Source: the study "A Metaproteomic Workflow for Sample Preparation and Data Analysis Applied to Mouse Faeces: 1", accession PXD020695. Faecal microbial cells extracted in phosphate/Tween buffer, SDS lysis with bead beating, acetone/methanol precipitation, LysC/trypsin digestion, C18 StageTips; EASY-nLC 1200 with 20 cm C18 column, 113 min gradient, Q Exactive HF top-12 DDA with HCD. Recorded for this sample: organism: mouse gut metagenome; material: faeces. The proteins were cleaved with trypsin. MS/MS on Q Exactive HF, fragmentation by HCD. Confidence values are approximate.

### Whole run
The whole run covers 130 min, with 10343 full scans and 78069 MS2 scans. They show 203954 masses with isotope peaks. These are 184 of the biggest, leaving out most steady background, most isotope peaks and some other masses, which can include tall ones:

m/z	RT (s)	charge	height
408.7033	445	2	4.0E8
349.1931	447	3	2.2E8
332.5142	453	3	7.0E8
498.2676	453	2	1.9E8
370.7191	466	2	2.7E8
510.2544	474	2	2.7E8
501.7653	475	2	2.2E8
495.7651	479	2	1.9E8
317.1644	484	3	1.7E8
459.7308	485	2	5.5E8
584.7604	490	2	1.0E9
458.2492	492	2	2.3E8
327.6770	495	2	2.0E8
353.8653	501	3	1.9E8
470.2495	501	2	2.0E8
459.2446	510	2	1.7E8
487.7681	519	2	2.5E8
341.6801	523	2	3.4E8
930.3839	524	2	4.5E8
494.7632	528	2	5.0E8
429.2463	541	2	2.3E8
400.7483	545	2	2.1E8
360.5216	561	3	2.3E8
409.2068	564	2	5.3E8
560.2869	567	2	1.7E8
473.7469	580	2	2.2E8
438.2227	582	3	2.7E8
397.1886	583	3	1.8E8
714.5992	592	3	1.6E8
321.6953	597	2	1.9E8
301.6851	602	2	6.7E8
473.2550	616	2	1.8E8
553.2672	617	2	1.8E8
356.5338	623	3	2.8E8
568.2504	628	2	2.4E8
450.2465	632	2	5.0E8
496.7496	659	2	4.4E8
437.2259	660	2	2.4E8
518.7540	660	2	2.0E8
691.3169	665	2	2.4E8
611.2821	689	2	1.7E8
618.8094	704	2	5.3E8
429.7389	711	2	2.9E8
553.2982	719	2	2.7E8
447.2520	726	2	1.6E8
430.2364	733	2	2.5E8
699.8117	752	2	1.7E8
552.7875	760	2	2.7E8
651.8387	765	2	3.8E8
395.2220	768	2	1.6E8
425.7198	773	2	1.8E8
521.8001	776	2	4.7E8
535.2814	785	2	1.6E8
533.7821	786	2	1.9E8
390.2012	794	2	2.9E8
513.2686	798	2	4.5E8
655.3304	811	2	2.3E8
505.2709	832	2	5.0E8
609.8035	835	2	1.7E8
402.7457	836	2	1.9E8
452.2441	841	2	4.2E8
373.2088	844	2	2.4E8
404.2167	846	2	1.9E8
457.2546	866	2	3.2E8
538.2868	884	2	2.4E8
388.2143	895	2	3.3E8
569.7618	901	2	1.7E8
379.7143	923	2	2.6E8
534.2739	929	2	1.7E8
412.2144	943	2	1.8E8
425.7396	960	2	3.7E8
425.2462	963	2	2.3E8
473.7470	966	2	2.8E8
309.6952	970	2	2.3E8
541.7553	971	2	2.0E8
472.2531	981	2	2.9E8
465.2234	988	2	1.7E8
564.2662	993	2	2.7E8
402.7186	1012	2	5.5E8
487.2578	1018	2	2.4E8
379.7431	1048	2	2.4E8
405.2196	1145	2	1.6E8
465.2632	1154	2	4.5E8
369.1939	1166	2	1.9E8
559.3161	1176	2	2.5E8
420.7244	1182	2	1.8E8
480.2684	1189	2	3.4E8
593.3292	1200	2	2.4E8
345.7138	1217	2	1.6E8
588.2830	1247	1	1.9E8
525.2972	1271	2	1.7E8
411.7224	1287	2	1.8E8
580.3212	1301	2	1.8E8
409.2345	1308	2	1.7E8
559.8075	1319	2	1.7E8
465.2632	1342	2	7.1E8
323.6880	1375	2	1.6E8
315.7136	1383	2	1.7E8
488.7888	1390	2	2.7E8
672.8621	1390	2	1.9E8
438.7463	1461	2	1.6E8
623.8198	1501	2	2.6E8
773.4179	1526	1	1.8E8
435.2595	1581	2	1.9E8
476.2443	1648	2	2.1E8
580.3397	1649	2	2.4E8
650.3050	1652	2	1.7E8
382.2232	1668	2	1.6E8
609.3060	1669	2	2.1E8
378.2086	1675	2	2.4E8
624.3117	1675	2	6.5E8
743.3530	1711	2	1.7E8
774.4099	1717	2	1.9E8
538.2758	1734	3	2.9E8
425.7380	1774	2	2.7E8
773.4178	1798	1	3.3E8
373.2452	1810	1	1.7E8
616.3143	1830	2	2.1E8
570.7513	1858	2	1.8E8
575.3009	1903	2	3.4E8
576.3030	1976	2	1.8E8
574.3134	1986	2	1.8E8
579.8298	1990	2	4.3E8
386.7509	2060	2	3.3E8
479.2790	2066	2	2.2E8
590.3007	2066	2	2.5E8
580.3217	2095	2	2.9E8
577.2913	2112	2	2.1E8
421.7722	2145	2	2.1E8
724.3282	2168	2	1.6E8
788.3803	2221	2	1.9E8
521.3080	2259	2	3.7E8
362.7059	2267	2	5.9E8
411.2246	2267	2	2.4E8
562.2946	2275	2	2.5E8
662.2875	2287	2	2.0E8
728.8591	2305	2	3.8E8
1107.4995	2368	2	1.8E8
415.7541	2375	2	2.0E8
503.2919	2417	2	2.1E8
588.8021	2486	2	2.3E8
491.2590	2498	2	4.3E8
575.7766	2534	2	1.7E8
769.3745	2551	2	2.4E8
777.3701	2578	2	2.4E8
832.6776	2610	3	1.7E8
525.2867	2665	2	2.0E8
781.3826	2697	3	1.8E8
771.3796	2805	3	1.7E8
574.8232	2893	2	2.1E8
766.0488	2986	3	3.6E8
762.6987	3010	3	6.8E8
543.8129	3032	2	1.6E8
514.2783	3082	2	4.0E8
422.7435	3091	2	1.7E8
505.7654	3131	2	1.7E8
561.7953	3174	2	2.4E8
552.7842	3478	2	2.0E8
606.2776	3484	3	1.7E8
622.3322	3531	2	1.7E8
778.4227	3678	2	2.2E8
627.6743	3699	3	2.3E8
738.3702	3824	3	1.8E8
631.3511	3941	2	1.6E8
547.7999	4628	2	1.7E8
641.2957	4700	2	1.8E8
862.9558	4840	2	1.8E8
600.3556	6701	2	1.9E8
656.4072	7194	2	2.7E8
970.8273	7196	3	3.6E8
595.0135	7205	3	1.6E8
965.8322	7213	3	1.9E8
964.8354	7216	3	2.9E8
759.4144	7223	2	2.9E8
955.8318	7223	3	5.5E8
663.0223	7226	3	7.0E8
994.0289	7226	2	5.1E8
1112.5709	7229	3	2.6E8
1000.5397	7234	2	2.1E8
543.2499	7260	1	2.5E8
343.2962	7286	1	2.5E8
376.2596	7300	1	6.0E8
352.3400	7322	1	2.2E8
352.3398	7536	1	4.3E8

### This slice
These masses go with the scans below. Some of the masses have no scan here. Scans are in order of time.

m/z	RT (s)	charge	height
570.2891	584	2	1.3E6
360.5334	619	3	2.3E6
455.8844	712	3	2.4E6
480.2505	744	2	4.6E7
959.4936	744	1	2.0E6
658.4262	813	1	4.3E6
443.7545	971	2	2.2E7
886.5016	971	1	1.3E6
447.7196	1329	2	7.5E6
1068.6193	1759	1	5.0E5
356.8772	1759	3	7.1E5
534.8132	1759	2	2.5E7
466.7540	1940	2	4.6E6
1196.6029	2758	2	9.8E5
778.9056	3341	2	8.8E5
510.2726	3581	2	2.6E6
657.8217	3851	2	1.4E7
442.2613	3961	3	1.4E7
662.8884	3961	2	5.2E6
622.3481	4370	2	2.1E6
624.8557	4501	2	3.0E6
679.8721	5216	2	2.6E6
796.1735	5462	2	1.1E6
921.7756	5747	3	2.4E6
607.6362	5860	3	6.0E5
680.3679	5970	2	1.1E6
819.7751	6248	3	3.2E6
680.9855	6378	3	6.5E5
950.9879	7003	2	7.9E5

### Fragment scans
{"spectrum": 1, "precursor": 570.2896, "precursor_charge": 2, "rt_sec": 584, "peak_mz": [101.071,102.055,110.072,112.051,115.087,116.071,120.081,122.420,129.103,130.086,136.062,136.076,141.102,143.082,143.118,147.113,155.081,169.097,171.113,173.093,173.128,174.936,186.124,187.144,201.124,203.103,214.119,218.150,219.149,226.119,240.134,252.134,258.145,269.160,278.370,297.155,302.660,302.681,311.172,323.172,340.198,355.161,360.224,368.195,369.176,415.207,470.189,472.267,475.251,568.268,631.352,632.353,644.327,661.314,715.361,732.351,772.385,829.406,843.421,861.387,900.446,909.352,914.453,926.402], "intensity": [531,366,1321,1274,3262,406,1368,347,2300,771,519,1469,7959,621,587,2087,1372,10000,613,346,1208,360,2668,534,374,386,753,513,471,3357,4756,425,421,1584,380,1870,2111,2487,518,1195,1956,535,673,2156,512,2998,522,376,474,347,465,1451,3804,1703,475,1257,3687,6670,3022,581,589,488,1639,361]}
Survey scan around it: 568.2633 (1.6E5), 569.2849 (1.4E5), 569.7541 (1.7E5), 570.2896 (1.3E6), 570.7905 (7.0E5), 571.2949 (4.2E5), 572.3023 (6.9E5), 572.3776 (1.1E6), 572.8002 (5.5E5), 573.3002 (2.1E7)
Fragment annotation: {"829.41": "y9", "240.13": "b3", "115.09": "a2", "415.21": "y9^2", "129.10": "y1-18", "147.11": "y1", "661.31": "y7", "732.35": "y8", "130.09": "y1-17", "214.12": "int(AAA)", "360.22": "y4", "143.08": "b2", "900.45": "y10", "355.16": "int(PAAN(+0.98))", "470.19": "int(PAAN(+0.98)D)", "311.17": "b4", "218.15": "y2", "475.25": "y5", "201.12": "y2-17"}
Match: AAPAPAAN(+0.98)DAAAK
Confidence: almost certain, 98%

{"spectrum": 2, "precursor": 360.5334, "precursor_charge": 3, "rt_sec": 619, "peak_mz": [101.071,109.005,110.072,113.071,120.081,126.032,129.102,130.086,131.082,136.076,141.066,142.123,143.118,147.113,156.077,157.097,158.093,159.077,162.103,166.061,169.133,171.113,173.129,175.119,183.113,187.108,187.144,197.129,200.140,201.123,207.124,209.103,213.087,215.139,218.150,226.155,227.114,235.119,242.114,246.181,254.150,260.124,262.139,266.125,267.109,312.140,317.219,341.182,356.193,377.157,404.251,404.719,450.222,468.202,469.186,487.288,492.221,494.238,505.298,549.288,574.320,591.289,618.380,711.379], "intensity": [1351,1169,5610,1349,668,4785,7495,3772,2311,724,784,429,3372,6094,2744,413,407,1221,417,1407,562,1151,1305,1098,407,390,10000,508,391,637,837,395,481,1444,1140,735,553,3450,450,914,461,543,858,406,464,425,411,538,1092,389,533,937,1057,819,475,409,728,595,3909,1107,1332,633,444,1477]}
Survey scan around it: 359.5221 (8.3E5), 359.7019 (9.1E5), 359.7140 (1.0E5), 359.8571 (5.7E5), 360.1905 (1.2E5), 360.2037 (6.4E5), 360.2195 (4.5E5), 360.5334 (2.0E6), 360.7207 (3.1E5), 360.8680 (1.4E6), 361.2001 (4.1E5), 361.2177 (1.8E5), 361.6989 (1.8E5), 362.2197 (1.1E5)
Fragment annotation: {"129.10": "y1-18", "147.11": "y1", "110.07": "imm H", "130.09": "y1-17", "131.08": "a2", "711.38": "y6", "101.07": "imm Q", "574.32": "y5", "159.08": "b2", "218.15": "y2", "356.19": "y6^2", "404.72": "y7^2", "141.07": "b2-18", "492.22": "int(PHEQ)", "201.12": "y2-17", "591.29": "int(PHEQV)", "494.24": "int(HEQV)", "254.15": "b3-18", "317.22": "y3", "200.14": "y2-18"}
Match: GTIPHEQVAK
Confidence: more likely than not, 75%

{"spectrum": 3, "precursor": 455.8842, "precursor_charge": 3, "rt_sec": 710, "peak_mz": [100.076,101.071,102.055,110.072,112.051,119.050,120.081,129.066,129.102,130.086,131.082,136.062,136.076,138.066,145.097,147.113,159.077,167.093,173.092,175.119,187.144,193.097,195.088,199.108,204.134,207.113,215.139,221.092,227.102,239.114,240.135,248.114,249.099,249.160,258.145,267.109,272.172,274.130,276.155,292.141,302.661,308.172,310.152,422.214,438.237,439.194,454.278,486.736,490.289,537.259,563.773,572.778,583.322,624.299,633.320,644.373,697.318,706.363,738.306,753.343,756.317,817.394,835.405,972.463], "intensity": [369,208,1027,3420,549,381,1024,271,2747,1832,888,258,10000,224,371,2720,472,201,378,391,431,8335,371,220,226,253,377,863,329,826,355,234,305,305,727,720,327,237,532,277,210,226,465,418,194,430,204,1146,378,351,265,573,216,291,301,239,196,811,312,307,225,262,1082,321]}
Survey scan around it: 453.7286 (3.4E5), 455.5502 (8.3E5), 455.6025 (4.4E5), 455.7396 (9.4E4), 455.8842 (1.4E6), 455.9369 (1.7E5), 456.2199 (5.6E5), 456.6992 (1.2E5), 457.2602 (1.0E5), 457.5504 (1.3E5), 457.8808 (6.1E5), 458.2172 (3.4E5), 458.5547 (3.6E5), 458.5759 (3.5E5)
Fragment annotation: {"136.08": "imm Y", "193.10": "a2", "110.07": "imm H", "129.10": "y1-18", "147.11": "y1", "130.09": "y1-17", "486.74": "y8^2", "835.41": "y7", "102.06": "imm E", "221.09": "b2", "239.11": "int(TH)", "706.36": "y6", "258.15": "y2-18", "267.11": "int(HE)", "572.78": "y10^2", "276.16": "y2", "310.15": "int(ATH)", "187.14": "int(TL-28)", "439.19": "int(ATHE)", "173.09": "int(AT)", "490.29": "y4", "215.14": "int(TL)", "145.10": "int(AT-28)", "537.26": "y9^2", "972.46": "y8", "249.10": "int(HE-18)", "292.14": "int(ATH-18)", "563.77": "y10-18^2", "817.39": "y7-18"}
Match: GYATHESETLEK selected as M+1
Confidence: almost certain, 99%

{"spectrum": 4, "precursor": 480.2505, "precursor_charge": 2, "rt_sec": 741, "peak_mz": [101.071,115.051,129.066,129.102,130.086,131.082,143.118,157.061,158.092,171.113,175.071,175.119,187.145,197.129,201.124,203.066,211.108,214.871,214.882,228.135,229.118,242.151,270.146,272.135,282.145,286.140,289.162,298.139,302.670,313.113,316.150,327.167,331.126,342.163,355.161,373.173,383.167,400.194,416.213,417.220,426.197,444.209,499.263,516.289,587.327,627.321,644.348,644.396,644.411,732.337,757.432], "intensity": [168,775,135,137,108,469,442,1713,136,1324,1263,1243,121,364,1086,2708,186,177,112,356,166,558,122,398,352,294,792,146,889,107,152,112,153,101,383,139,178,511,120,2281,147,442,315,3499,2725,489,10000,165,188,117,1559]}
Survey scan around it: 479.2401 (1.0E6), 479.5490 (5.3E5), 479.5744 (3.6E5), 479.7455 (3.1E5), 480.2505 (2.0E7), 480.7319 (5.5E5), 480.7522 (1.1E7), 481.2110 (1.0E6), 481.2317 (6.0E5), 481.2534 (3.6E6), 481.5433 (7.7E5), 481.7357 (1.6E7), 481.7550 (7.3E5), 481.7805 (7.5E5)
Fragment annotation: {"644.35": "y6", "516.29": "y4", "587.33": "y5", "203.07": "b2", "417.22": "y3", "757.43": "y7", "171.11": "int(LG)", "175.07": "a2", "175.12": "y1", "201.12": "int(DL-28)", "289.16": "y2", "242.15": "int(LGA)", "400.19": "y3-17", "627.32": "y6-17", "143.12": "int(LG-28)", "444.21": "b5", "272.14": "y2-17", "355.16": "b4-18", "228.14": "int(VQ)", "499.26": "y4-17", "286.14": "int(DLG)", "101.07": "imm Q", "229.12": "int(DL)", "316.15": "b3", "426.20": "b5-18", "298.14": "b3-18", "373.17": "b4", "158.09": "y1-17", "129.07": "int(GA)", "416.21": "a5"}
Match: SDLGAVQNR
Confidence: almost certain, 99%

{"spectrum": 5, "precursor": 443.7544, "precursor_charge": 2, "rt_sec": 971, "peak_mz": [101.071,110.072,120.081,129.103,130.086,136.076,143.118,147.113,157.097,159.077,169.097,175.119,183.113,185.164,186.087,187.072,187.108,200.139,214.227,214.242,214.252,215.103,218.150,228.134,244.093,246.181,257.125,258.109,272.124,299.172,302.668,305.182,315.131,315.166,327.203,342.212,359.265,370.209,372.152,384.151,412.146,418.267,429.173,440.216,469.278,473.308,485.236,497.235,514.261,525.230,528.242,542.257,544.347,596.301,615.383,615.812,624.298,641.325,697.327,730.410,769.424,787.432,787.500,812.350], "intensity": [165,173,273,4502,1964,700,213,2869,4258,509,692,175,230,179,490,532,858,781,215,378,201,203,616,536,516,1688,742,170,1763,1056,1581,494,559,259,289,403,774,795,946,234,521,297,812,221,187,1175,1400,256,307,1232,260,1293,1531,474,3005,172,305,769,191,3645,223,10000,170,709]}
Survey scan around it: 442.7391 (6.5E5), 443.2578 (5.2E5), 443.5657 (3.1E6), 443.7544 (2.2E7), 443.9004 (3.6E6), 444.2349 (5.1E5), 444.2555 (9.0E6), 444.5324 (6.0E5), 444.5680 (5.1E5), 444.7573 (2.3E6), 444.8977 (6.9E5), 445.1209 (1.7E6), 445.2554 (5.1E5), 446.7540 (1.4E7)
Fragment annotation: {"787.43": "y8", "129.10": "a2", "157.10": "b2", "730.41": "y7", "615.38": "y6", "147.11": "y1", "130.09": "y1-17", "272.12": "b3", "246.18": "y2", "544.35": "y5", "473.31": "y4", "299.17": "int(ANI)", "372.15": "int(DAAN)", "370.21": "int(AANI)", "200.14": "int(NI-28)", "359.27": "y3", "641.33": "b7", "257.13": "int(AAN)", "315.13": "int(GDAA)", "228.13": "int(NI)", "187.07": "int(DA)", "244.09": "int(GDA)", "159.08": "int(DA-28)", "186.09": "int(AN)", "624.30": "b7-17", "327.20": "int(NIV)", "528.24": "b6", "769.42": "y8-18", "258.11": "int(DAA)"}
Match: VGDAANIVK
Confidence: almost certain, 99%

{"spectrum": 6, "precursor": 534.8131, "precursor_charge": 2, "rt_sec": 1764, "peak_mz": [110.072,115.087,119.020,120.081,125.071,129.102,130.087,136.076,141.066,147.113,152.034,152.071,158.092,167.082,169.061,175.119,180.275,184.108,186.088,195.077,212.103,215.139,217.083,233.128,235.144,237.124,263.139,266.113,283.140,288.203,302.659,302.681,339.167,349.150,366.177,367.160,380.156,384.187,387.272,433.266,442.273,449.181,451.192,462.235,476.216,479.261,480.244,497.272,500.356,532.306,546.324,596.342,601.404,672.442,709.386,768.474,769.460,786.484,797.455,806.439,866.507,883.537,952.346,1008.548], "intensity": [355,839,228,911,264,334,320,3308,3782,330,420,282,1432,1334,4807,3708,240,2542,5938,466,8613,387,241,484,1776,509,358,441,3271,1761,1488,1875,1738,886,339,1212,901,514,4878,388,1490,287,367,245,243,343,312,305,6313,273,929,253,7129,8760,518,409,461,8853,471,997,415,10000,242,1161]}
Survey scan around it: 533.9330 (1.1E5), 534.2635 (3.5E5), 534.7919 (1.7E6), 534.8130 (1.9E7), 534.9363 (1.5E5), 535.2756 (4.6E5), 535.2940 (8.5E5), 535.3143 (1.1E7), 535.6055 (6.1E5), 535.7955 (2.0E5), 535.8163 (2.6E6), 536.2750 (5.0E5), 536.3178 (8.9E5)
Fragment annotation: {"883.54": "y8", "786.48": "y7", "672.44": "y6", "212.10": "int(NP)", "601.40": "y5", "500.36": "y4", "186.09": "b2", "387.27": "y3", "169.06": "b2-17", "175.12": "y1", "283.14": "b3", "184.11": "int(NP-28)", "288.20": "y2", "442.27": "y8^2", "158.09": "a2", "380.16": "b4-17", "384.19": "int(PNAT)", "769.46": "y7-17", "266.11": "b3-17", "866.51": "y8-17", "768.47": "y7-18", "433.27": "y8-18^2", "215.14": "int(TI)", "451.19": "b5-17", "497.27": "int(PNATI)", "596.34": "int(PNATIV)"}
Match: ANPNATIVIR
Confidence: almost certain, 99%

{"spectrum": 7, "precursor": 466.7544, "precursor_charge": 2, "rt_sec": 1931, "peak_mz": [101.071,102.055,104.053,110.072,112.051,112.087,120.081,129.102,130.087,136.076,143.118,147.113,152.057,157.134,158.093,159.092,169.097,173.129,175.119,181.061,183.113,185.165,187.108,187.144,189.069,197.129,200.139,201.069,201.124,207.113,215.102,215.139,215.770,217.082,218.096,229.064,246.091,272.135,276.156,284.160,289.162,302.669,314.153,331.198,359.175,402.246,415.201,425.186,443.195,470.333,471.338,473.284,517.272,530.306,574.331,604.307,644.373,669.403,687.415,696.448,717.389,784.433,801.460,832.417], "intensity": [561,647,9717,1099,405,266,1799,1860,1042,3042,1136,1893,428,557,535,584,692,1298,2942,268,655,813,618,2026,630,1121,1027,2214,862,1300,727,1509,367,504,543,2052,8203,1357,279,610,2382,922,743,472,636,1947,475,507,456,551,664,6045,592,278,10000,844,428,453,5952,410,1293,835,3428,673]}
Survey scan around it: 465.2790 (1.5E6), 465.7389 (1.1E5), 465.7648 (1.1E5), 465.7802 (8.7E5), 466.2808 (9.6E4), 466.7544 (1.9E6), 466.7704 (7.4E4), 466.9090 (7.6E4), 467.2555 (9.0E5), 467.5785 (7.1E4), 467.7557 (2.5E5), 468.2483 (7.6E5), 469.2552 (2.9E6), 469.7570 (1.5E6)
Fragment annotation: {"574.33": "y5", "104.05": "imm M", "246.09": "b2", "473.28": "y4", "687.42": "y6", "801.46": "y7", "175.12": "y1", "289.16": "y2", "229.06": "b2-17", "187.14": "int(LT-28)", "402.25": "y3", "215.14": "int(LT)", "272.14": "y2-17", "197.13": "int(LT-18)", "784.43": "y7-17", "359.18": "b3", "218.10": "a2", "158.09": "y1-17", "443.20": "b4-17", "669.40": "y6-18", "112.09": "imm R-17"}
Match: MNLTAINR
Confidence: almost certain, 98%

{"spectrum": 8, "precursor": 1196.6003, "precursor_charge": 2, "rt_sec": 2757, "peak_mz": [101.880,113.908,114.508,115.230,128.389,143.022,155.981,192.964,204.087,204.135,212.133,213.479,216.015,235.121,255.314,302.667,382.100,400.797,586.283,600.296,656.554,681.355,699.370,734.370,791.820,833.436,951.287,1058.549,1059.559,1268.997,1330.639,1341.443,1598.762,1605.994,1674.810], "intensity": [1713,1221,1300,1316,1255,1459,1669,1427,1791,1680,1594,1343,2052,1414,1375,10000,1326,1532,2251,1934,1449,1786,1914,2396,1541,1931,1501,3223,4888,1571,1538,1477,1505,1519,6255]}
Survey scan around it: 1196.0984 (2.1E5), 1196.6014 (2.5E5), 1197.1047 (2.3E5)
Fragment annotation: {"1674.81": "y17", "1059.56": "y11+i", "1058.55": "y11", "734.37": "y7", "586.28": "b6-18", "833.44": "y8", "699.37": "b7-18", "681.36": "y14^2", "204.14": "y2"}
Match: VSTSQTIPSETTTPGAVSENSIGK selected as M+1
Confidence: highly likely, 90%

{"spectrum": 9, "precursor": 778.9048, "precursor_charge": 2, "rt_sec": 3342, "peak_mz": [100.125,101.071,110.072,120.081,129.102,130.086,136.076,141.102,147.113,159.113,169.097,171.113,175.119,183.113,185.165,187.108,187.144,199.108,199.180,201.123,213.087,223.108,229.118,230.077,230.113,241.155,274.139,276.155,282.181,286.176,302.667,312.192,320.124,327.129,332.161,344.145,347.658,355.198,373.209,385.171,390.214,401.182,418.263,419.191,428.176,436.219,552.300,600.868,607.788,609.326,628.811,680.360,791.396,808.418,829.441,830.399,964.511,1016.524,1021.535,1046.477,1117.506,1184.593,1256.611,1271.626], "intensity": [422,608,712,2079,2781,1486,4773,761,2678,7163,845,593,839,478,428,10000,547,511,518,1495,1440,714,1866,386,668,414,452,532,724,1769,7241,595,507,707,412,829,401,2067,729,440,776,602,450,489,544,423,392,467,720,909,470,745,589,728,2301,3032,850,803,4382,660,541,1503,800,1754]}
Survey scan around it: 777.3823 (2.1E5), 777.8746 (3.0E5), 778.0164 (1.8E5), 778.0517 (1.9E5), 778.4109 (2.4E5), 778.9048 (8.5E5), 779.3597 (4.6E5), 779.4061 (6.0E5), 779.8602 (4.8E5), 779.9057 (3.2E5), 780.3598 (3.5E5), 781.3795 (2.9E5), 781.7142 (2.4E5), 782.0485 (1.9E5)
Fragment annotation: {"187.11": "b2", "159.11": "a2", "136.08": "imm Y", "1021.54": "y10", "129.10": "y1-18", "147.11": "y1", "355.20": "b4-18", "286.18": "b3", "1271.63": "y12", "1184.59": "y11", "130.09": "y1-17", "609.33": "y5", "964.51": "y9", "169.10": "b2-18", "680.36": "y6", "373.21": "b4", "808.42": "y7", "101.07": "imm Q", "791.40": "y7-17", "276.16": "y2", "552.30": "y4"}
Match: SVVSYGGVQAGYLEK
Confidence: almost certain, 99%

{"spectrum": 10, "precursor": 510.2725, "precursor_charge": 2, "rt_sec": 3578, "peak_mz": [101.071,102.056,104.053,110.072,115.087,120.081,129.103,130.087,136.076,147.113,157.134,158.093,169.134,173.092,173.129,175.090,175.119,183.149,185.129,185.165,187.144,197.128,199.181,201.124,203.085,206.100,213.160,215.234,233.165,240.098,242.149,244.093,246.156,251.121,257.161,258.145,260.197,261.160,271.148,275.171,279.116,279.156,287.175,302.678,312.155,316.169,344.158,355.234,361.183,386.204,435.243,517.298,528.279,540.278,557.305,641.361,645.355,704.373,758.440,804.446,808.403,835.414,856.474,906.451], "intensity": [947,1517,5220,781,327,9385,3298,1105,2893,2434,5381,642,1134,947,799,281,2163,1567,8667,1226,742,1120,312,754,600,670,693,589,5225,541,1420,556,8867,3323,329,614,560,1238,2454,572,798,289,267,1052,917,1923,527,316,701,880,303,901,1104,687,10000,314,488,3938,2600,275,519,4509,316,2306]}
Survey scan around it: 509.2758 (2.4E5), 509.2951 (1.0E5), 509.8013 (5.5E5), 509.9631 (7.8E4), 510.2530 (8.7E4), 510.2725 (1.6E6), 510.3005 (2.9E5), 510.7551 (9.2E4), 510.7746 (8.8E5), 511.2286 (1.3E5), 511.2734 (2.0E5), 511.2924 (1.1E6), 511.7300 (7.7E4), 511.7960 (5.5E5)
Fragment annotation: {"557.31": "y5", "120.08": "imm F", "246.16": "y2", "185.13": "b2", "157.13": "a2", "104.05": "imm M", "835.41": "y7", "704.37": "y6", "251.12": "int(MF-28)", "906.45": "y8", "175.12": "y1", "316.17": "b3", "169.13": "int(PV-28)", "197.13": "int(PV)", "312.16": "int(PVD)", "279.12": "int(MF)", "361.18": "y3", "540.28": "y5-17", "158.09": "y1-17", "203.09": "int(AM)", "344.16": "y3-17", "279.16": "y5^2", "175.09": "int(AM-28)"}
Match: IAMFPVDAR
Confidence: almost certain, 99%

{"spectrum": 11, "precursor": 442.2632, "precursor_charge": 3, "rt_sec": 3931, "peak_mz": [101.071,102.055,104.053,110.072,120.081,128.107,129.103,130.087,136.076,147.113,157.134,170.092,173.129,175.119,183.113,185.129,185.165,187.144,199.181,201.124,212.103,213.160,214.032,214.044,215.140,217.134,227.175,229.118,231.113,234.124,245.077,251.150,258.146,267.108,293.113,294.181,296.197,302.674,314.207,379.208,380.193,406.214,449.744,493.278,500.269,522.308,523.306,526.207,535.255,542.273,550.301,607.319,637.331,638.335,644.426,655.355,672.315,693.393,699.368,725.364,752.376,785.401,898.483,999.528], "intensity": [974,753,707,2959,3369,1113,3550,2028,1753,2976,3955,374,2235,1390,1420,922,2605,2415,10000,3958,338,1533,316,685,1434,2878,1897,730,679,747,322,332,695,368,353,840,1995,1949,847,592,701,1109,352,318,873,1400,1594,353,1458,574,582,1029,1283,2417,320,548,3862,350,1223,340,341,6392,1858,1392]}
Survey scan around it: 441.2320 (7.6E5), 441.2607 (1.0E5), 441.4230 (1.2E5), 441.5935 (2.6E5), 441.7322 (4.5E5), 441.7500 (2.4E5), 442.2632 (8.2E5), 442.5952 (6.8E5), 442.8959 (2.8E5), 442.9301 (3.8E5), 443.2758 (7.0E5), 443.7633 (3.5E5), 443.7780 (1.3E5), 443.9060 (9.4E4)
Fragment annotation: {"199.18": "a2", "785.40": "y6", "672.32": "y5", "129.10": "y1-18", "147.11": "y1", "110.07": "imm H", "130.09": "y1-17", "296.20": "int(IVT-18)", "227.18": "b2", "898.48": "y7", "535.26": "y4", "999.53": "y8", "406.21": "y3", "101.07": "imm Q", "500.27": "y8^2", "314.21": "int(IVT)", "102.06": "imm E", "104.05": "imm M", "380.19": "int(LHE)", "258.15": "y2-17", "526.21": "int(HEMQ)", "449.74": "y7^2", "493.28": "int(LLHE)"}
Match: IIVTLLHEMQK
Confidence: about even, 50%
Close rivals: ILVTLLHEMQK (about even, 50%)

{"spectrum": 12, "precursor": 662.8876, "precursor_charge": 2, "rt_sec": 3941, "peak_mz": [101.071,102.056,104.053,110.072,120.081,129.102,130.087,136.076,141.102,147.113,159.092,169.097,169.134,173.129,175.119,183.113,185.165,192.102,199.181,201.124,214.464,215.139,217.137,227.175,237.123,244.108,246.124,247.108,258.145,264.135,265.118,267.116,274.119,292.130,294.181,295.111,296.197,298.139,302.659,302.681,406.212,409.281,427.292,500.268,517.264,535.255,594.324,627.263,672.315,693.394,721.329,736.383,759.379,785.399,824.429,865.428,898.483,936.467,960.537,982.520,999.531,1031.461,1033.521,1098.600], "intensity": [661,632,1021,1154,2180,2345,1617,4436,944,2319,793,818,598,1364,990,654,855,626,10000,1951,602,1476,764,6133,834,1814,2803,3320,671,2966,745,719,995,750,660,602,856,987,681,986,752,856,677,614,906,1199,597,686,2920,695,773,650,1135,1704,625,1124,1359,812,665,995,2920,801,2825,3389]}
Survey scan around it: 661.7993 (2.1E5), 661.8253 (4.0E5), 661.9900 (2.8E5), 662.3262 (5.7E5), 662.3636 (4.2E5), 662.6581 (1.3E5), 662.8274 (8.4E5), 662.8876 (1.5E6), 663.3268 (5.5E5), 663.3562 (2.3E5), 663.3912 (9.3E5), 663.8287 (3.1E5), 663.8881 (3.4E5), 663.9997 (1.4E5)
Fragment annotation: {"199.18": "a2", "227.18": "b2", "1098.60": "y9", "672.32": "y5", "999.53": "y8", "129.10": "y1-18", "147.11": "y1", "201.12": "int(VT)", "785.40": "y6", "130.09": "y1-17", "215.14": "int(TL)", "173.13": "int(VT-28)", "898.48": "y7", "535.26": "y4", "110.07": "imm H", "104.05": "imm M", "409.28": "b4-18", "406.21": "y3", "427.29": "b4", "258.15": "y2-17", "101.07": "imm Q", "183.11": "int(VT-18)", "102.06": "imm E", "500.27": "y8^2"}
Match: IIVTLLHEMQK
Confidence: about even, 50%
Close rivals: ILVTLLHEMQK (about even, 50%)

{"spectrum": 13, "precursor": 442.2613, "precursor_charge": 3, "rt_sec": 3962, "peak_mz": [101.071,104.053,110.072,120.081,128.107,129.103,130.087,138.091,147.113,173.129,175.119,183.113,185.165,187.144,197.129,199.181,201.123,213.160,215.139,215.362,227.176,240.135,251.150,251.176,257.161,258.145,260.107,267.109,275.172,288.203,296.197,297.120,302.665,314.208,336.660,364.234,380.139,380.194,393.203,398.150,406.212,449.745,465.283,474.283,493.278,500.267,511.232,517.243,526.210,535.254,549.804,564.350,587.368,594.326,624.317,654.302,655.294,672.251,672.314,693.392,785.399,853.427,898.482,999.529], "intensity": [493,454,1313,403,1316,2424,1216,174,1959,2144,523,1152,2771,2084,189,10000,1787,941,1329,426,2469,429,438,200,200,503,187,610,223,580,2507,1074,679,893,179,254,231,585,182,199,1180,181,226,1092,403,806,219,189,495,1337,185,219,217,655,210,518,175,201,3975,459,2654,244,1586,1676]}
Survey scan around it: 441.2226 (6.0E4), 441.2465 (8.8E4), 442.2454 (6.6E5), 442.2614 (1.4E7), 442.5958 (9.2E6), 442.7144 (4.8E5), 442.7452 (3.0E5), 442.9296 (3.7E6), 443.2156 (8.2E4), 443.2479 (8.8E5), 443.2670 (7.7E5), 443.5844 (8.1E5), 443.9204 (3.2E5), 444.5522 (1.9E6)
Fragment annotation: {"199.18": "a2", "672.31": "y5", "185.17": "int(IV-28)", "785.40": "y6", "296.20": "int(IVT-18)", "227.18": "b2", "129.10": "y1-18", "173.13": "int(VT-28)", "187.14": "int(TL-28)", "147.11": "y1", "201.12": "int(VT)", "999.53": "y8", "898.48": "y7", "535.25": "y4", "215.14": "int(TL)", "110.07": "imm H", "130.09": "y1-17", "406.21": "y3", "183.11": "int(VT-18)", "213.16": "int(IV)", "314.21": "int(IVT)", "500.27": "y8^2", "267.11": "int(HE)", "380.19": "int(LHE)", "654.30": "y5-18", "258.15": "y2-17", "526.21": "int(HEMQ)", "101.07": "imm Q", "104.05": "imm M", "251.15": "int(LH)", "493.28": "int(LLHE)", "364.23": "int(LLH)", "380.14": "int(HEM-18)", "465.28": "int(TLLH)", "275.17": "y2", "511.23": "int(LHEM)", "257.16": "y2-18", "398.15": "int(HEM)", "517.24": "y4-18", "197.13": "int(TL-18)", "260.11": "int(MQ)", "549.80": "y9^2", "393.20": "y6^2", "449.75": "y7^2", "336.66": "y5^2", "655.29": "y5-17", "138.09": "y2^2"}
Match: IIVTLLHEMQK
Confidence: about even, 50%
Close rivals: ILVTLLHEMQK (about even, 50%)

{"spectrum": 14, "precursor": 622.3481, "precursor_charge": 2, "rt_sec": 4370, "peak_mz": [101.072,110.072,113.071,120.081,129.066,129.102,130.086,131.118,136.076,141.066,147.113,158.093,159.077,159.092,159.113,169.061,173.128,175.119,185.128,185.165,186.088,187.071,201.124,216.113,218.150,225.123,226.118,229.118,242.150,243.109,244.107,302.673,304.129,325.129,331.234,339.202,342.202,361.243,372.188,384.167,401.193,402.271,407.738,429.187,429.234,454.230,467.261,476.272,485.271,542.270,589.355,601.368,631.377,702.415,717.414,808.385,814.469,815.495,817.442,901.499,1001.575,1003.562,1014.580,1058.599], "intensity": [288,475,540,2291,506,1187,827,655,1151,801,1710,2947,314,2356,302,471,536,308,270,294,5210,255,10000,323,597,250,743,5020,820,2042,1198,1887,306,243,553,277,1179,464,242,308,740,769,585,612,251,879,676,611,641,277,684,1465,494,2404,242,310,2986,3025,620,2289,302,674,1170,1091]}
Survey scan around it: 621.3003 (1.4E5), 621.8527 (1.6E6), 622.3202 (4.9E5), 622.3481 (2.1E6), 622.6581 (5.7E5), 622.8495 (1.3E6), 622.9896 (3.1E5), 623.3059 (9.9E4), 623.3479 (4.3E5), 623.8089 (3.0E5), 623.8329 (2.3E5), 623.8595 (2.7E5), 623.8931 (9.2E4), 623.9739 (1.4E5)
Fragment annotation: {"201.12": "y2-17", "186.09": "b2", "815.50": "y9", "158.09": "a2", "702.42": "y8", "159.09": "imm W", "243.11": "b3", "147.11": "y1", "601.37": "y7", "244.11": "int(GW)", "129.10": "y1-18", "1058.60": "y11", "130.09": "y1-17", "141.07": "int(TG-18)", "402.27": "y4", "401.19": "a4", "429.19": "b4", "218.15": "y2", "331.23": "y3", "129.07": "int(AG)", "169.06": "b2-17", "216.11": "int(GW-28)", "159.08": "int(TG)", "1001.58": "y10", "101.07": "int(AG-28)", "542.27": "b5", "185.13": "int(AL)"}
Match: NAGWLTGAAALAK
Confidence: almost certain, 99%

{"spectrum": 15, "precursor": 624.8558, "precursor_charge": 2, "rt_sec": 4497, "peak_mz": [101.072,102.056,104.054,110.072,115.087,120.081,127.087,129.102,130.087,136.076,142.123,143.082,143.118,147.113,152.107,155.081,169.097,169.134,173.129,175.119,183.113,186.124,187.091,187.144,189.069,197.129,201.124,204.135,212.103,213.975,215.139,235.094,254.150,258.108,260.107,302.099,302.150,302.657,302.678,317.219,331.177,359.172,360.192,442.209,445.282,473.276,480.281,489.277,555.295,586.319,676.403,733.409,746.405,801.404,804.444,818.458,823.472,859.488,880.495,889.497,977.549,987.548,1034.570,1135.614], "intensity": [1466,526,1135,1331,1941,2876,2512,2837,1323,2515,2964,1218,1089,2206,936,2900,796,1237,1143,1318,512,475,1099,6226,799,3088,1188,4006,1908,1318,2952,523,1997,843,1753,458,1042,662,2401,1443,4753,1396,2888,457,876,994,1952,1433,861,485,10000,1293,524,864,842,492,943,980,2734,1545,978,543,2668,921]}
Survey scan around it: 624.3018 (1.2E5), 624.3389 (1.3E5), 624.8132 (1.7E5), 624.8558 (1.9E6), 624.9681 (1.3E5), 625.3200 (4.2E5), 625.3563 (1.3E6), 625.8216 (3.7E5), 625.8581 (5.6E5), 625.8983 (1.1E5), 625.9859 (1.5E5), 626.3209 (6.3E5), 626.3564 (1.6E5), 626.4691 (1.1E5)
Fragment annotation: {"676.40": "y6", "187.14": "a2", "204.14": "y2", "197.13": "b2-18", "215.14": "b2", "155.08": "int(GP)", "360.19": "int(PVY)", "120.08": "imm F", "129.10": "y1-18", "880.50": "y8", "1034.57": "y10", "136.08": "imm Y", "127.09": "int(GP-28)", "147.11": "y1", "254.15": "b3-18", "480.28": "y4", "212.10": "int(GPG)", "317.22": "y3", "489.28": "y9^2", "359.17": "int(GPGF)", "130.09": "y1-17", "302.15": "int(PGF)", "473.28": "int(PVYI)", "977.55": "y9", "823.47": "y7", "1135.61": "y11", "555.30": "b6-18", "186.12": "y2-18"}
Match: ITGPGFPVYIGK
Confidence: almost certain, 99%

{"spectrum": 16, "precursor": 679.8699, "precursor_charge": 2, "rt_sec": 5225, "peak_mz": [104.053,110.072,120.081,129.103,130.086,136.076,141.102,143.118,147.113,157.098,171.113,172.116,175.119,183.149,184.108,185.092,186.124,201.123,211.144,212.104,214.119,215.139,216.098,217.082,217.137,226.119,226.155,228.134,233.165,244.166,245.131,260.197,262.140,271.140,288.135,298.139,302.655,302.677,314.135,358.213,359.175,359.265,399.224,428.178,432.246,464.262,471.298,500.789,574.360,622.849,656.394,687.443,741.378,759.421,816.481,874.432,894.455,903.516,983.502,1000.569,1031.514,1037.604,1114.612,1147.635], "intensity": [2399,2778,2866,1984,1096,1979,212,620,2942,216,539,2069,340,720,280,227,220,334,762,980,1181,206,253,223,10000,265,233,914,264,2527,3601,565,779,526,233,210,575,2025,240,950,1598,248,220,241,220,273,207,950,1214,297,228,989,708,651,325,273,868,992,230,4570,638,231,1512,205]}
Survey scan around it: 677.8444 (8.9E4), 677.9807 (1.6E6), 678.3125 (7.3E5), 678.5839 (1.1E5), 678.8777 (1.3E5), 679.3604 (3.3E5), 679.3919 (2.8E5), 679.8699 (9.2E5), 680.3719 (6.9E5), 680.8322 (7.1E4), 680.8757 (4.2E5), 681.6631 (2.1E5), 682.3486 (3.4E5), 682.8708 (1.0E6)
Fragment annotation: {"217.14": "a2", "1000.57": "y9", "245.13": "b2", "147.11": "y1", "104.05": "imm M", "129.10": "y1-18", "359.18": "b3", "1114.61": "y10", "574.36": "y5", "130.09": "y1-17", "903.52": "y8", "687.44": "y6", "212.10": "int(NP)", "500.79": "y9^2", "228.13": "int(IN)", "260.20": "y2", "201.12": "int(IS)", "816.48": "y7", "184.11": "int(NP-28)", "216.10": "int(SQ)", "359.27": "y3", "428.18": "int(NPSE)", "314.14": "int(PSE)", "185.09": "int(PS)", "217.08": "int(SE)", "157.10": "int(PS-28)"}
Match: MINPSEISQVLK
Confidence: almost certain, 99%

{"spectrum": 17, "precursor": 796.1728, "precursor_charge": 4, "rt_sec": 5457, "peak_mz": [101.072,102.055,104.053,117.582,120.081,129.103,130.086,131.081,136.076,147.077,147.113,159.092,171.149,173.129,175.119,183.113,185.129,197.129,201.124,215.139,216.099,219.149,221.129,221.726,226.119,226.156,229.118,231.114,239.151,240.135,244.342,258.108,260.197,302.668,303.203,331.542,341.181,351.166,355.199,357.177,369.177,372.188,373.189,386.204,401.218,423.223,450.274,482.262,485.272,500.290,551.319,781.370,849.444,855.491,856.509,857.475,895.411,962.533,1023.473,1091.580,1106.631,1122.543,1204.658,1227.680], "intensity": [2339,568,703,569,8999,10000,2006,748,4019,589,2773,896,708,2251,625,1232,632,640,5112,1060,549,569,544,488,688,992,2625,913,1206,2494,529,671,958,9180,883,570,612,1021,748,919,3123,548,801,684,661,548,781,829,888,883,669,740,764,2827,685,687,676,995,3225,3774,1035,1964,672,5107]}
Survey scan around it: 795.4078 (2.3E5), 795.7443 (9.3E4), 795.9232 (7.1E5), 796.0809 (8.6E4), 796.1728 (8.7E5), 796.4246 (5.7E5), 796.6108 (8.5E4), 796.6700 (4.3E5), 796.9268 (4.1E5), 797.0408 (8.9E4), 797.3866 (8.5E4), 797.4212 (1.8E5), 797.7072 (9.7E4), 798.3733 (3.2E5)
Fragment annotation: {"129.10": "y1-18", "120.08": "imm F", "1227.68": "y12", "1023.47": "b9", "855.49": "y9", "147.11": "y1", "101.07": "imm Q", "130.09": "y1-17", "1122.54": "b10", "226.16": "b2", "260.20": "y2", "357.18": "int(VEQ)", "485.27": "int(VEQK)", "373.19": "int(PQF)", "355.20": "b3", "781.37": "b7", "386.20": "int(EQK)", "895.41": "b8", "258.11": "int(GEA)", "551.32": "b5", "102.06": "imm E", "423.22": "int(PEPV)"}
Match: KPEPVDDNQVFTVVEQKPQFPGGEAALLK selected as M+1
Confidence: highly likely, 90%

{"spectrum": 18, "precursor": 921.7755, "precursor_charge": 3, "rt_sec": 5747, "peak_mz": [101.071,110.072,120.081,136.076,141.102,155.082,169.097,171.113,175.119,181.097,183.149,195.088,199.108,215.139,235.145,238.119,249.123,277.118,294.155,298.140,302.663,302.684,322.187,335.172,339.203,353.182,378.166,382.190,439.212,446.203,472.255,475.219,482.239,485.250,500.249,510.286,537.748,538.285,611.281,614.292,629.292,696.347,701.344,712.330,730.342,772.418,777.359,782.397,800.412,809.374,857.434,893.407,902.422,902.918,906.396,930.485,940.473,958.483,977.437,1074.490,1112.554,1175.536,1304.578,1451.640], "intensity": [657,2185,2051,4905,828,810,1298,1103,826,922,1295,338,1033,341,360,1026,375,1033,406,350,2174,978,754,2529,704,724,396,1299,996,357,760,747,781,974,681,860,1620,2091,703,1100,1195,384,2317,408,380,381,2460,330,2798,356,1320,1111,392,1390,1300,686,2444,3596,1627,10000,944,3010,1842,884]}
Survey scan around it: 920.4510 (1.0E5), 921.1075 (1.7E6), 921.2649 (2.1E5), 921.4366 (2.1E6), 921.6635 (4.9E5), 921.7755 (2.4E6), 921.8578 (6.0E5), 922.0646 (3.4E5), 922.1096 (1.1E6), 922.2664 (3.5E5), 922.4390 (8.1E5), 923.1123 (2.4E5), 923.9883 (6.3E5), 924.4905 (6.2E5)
Fragment annotation: {"1074.49": "y8", "136.08": "imm Y", "1175.54": "y9", "800.41": "b7", "777.36": "y5", "701.34": "b6", "110.07": "imm H", "538.29": "b5", "120.08": "imm F", "1304.58": "y10", "977.44": "y7", "537.75": "y8^2", "857.43": "b8", "906.40": "y6", "382.19": "b3", "169.10": "int(PA)", "171.11": "int(PT-28)", "614.29": "y4", "199.11": "int(PT)", "277.12": "int(FE)", "439.21": "b4", "485.25": "y3", "181.10": "int(PT-18)", "1451.64": "y11", "510.29": "a5", "141.10": "int(PA-28)", "175.12": "y1", "155.08": "int(GP)", "475.22": "int(PTFE)", "294.16": "int(HGV)", "378.17": "int(TFE)", "772.42": "a7", "249.12": "int(TF)", "298.14": "int(PAE)", "195.09": "int(HG)", "782.40": "b7-18"}
Match: LMHGVYVGVTGPTFETPAEYEFYR
Confidence: highly likely, 95%

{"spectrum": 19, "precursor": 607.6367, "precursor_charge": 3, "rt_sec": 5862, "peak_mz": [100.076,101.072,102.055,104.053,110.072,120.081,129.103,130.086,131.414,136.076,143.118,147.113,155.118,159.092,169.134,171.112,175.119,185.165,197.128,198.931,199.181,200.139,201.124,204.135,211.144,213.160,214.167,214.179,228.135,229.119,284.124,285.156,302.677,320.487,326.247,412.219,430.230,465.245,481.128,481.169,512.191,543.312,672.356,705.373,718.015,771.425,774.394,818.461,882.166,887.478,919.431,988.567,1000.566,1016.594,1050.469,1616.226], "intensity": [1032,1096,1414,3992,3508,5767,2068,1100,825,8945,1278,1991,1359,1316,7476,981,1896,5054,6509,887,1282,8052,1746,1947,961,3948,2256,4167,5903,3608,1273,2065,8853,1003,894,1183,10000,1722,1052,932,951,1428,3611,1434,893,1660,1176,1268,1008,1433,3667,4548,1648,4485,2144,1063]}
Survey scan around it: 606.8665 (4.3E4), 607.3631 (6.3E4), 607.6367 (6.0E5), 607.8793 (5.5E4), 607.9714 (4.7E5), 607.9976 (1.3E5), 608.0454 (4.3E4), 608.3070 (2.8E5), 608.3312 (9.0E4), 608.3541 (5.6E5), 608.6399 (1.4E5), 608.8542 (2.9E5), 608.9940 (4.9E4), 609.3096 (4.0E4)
Fragment annotation: {"430.23": "y4", "136.08": "imm Y", "120.08": "imm F", "104.05": "imm M", "919.43": "b8", "672.36": "y6", "229.12": "b2", "110.07": "imm H", "1050.47": "b9", "129.10": "y1-18", "147.11": "y1", "204.14": "y2", "201.12": "a2", "465.25": "b4", "771.43": "y7", "543.31": "y5", "102.06": "imm E", "284.12": "int(PEG)", "412.22": "y4-18", "130.09": "y1-17"}
Match: DLVHFSYGMVELPEGK
Confidence: almost certain, 99%

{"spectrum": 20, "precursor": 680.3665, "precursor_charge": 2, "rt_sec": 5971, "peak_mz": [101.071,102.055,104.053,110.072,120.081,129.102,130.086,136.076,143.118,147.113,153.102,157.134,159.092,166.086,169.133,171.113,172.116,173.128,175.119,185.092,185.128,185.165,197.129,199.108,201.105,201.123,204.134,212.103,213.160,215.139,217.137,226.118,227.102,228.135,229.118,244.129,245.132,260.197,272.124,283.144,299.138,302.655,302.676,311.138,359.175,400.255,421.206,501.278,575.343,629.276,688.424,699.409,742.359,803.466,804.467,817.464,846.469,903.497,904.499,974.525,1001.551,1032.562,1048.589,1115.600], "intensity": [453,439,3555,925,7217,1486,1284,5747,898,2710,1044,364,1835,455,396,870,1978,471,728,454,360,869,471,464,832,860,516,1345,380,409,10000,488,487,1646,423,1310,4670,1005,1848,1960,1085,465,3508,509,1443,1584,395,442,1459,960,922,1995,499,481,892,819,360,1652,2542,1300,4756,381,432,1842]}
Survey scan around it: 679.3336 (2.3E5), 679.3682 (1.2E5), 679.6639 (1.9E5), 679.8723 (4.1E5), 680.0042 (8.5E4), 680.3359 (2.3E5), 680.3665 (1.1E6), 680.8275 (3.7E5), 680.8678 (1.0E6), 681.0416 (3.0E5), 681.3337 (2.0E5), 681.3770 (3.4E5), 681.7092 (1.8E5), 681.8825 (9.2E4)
Compared with scan 16, this peptide measures about 0.99 Da heavier. The peaks in common include that scan's b2, b3, y1 and y2. Shifted by that mass: that scan's y5 to 575.34, y6 to 688.42, y7 to 817.46, y8 to 904.50, y9 to 1001.55.
Fragment annotation: {"217.14": "a2", "1001.55": "y9", "245.13": "b2", "104.05": "imm M", "147.11": "y1", "904.50": "y8", "1115.60": "y10", "129.10": "y1-18", "575.34": "y5", "359.18": "b3", "130.09": "y1-17", "260.20": "y2", "688.42": "y6", "817.46": "y7", "501.28": "y9^2", "102.06": "imm E"}
Match: MINPSEISQ(+0.98)VLK
Confidence: highly likely, 95%

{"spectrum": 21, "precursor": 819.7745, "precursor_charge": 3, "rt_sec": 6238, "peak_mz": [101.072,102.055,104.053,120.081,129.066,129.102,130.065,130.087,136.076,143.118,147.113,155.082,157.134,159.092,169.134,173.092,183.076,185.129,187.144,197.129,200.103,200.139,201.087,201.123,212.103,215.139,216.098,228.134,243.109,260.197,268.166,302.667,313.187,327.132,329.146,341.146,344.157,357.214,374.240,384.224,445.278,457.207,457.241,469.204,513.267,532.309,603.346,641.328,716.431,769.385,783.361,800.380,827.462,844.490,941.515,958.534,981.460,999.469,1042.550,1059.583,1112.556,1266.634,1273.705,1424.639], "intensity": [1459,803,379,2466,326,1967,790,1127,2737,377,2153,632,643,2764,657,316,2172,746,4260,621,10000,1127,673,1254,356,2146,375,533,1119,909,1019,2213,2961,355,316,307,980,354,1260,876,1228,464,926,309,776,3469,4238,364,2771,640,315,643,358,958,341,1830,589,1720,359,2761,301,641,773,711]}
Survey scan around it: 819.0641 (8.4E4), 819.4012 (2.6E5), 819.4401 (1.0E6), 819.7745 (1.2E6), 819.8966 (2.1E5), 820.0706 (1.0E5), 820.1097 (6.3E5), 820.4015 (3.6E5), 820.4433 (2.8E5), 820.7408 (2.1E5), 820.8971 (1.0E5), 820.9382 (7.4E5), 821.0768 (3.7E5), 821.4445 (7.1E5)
Fragment annotation: {"200.10": "b2", "187.14": "int(TL-28)", "603.35": "y6", "532.31": "y5", "313.19": "b3", "716.43": "y7", "1059.58": "y10", "183.08": "b2-17", "147.11": "y1", "215.14": "int(TL)", "129.10": "y1-18", "958.53": "y9", "999.47": "b9", "101.07": "imm Q", "374.24": "y3", "445.28": "y4", "130.09": "y1-17", "200.14": "int(NI-28)", "243.11": "int(NQ)", "344.16": "int(TNQ)", "844.49": "y8", "457.24": "int(LTNQ)", "260.20": "y2", "384.22": "b4", "102.06": "imm E", "513.27": "b5", "1273.71": "y12", "185.13": "int(IA)", "201.09": "int(AE)", "157.13": "int(IA-28)", "1266.63": "b12-18", "769.39": "b7", "155.08": "int(AT-18)", "197.13": "int(TL-18)", "981.46": "b9-18", "228.13": "int(NI)", "457.21": "int(AEQQ)", "216.10": "int(TN)", "641.33": "b6", "1042.55": "y10-17", "827.46": "y8-17", "357.21": "y3-17", "329.15": "int(AEQ)", "173.09": "int(AT)", "1112.56": "b10"}
Match: AQIAEQQTEIATLTNQLASANIK selected as M+1
Confidence: almost certain, 99%

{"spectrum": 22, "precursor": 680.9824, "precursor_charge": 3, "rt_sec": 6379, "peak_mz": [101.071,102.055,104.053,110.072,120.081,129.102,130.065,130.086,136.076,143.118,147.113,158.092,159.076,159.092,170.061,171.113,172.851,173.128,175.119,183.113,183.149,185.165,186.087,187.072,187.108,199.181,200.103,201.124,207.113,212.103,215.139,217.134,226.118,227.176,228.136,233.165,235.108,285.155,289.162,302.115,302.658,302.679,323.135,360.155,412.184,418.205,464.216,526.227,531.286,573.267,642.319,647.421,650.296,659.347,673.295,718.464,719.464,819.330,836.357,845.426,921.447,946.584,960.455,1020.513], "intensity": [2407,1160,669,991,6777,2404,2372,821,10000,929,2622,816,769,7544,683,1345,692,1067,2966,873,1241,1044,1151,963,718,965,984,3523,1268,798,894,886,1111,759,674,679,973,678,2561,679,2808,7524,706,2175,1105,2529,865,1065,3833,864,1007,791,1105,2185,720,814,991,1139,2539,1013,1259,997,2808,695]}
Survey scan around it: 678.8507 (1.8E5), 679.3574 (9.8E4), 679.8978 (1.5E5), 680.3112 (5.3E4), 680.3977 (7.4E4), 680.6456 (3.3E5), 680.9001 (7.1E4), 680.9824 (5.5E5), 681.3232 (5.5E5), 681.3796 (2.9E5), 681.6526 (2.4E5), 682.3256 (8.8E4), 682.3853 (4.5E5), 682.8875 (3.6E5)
Fragment annotation: {"136.08": "imm Y", "159.09": "imm W", "120.08": "imm F", "531.29": "y4", "175.12": "y1", "960.46": "y7", "289.16": "y2", "836.36": "b7", "418.21": "y3", "101.07": "imm Q", "659.35": "y5", "360.16": "int(PFD)", "102.06": "imm E", "819.33": "b7-17", "226.12": "int(PQ)", "412.18": "int(PQAD)", "526.23": "b5", "845.43": "y6", "642.32": "y5-17", "200.10": "int(QA)", "187.07": "int(AD)", "158.09": "y1-17", "212.10": "b2", "159.08": "int(AD-28)", "673.30": "b6", "323.14": "b3-17", "302.12": "int(DW)"}
Match: NPQADFYPFDWQIENR selected as M+1
Confidence: almost certain, 99%

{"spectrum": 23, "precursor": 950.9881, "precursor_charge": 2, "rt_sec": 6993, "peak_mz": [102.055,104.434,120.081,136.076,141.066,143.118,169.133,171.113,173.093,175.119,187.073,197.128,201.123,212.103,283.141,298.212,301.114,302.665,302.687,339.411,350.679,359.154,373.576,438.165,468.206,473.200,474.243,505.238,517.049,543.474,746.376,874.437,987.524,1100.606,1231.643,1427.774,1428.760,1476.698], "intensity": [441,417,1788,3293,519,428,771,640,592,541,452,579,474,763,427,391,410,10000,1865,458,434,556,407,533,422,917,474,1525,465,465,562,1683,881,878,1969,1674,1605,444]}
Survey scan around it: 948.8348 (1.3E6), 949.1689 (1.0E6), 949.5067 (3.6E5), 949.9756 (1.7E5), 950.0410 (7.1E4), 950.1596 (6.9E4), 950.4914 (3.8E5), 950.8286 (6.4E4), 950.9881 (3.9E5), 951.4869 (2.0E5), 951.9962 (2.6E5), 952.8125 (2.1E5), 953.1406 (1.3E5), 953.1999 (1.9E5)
Fragment annotation: {"1231.64": "y10", "874.44": "y7", "1427.77": "y12", "505.24": "y4", "473.20": "b5", "987.52": "y8", "1100.61": "y9", "212.10": "b3-18", "173.09": "b2", "746.38": "y6", "359.15": "b4", "175.12": "y1", "102.06": "imm E", "301.11": "int(GEN)"}
Match: ATGENPVMLLQQLSNER selected as M+1
Confidence: almost certain, 99%

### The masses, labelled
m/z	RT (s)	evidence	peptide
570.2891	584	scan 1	AAPAPAAN(+0.98)DAAAK
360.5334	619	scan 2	GTIPHEQVAK (uncertain)
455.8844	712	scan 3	GYATHESETLEK selected as M+1
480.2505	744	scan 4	SDLGAVQNR
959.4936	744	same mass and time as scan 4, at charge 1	SDLGAVQNR
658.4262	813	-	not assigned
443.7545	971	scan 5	VGDAANIVK
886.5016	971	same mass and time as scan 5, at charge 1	VGDAANIVK
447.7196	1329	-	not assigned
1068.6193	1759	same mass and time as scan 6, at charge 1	ANPNATIVIR
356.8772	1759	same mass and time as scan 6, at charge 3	ANPNATIVIR
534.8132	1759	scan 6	ANPNATIVIR
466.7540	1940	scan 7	MNLTAINR
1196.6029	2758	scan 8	VSTSQTIPSETTTPGAVSENSIGK selected as M+1
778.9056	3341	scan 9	SVVSYGGVQAGYLEK
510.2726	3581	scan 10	IAMFPVDAR
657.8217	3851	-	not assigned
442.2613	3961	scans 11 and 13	IIVTLLHEMQK (I or L uncertain)
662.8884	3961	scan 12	IIVTLLHEMQK (I or L uncertain)
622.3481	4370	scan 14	NAGWLTGAAALAK
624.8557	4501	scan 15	ITGPGFPVYIGK
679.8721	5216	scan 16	MINPSEISQVLK
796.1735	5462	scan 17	KPEPVDDNQVFTVVEQKPQFPGGEAALLK selected as M+1
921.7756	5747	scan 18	LMHGVYVGVTGPTFETPAEYEFYR
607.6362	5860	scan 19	DLVHFSYGMVELPEGK
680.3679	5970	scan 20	MINPSEISQ(+0.98)VLK
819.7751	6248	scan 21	AQIAEQQTEIATLTNQLASANIK selected as M+1
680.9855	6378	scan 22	NPQADFYPFDWQIENR selected as M+1
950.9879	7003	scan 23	ATGENPVMLLQQLSNER selected as M+1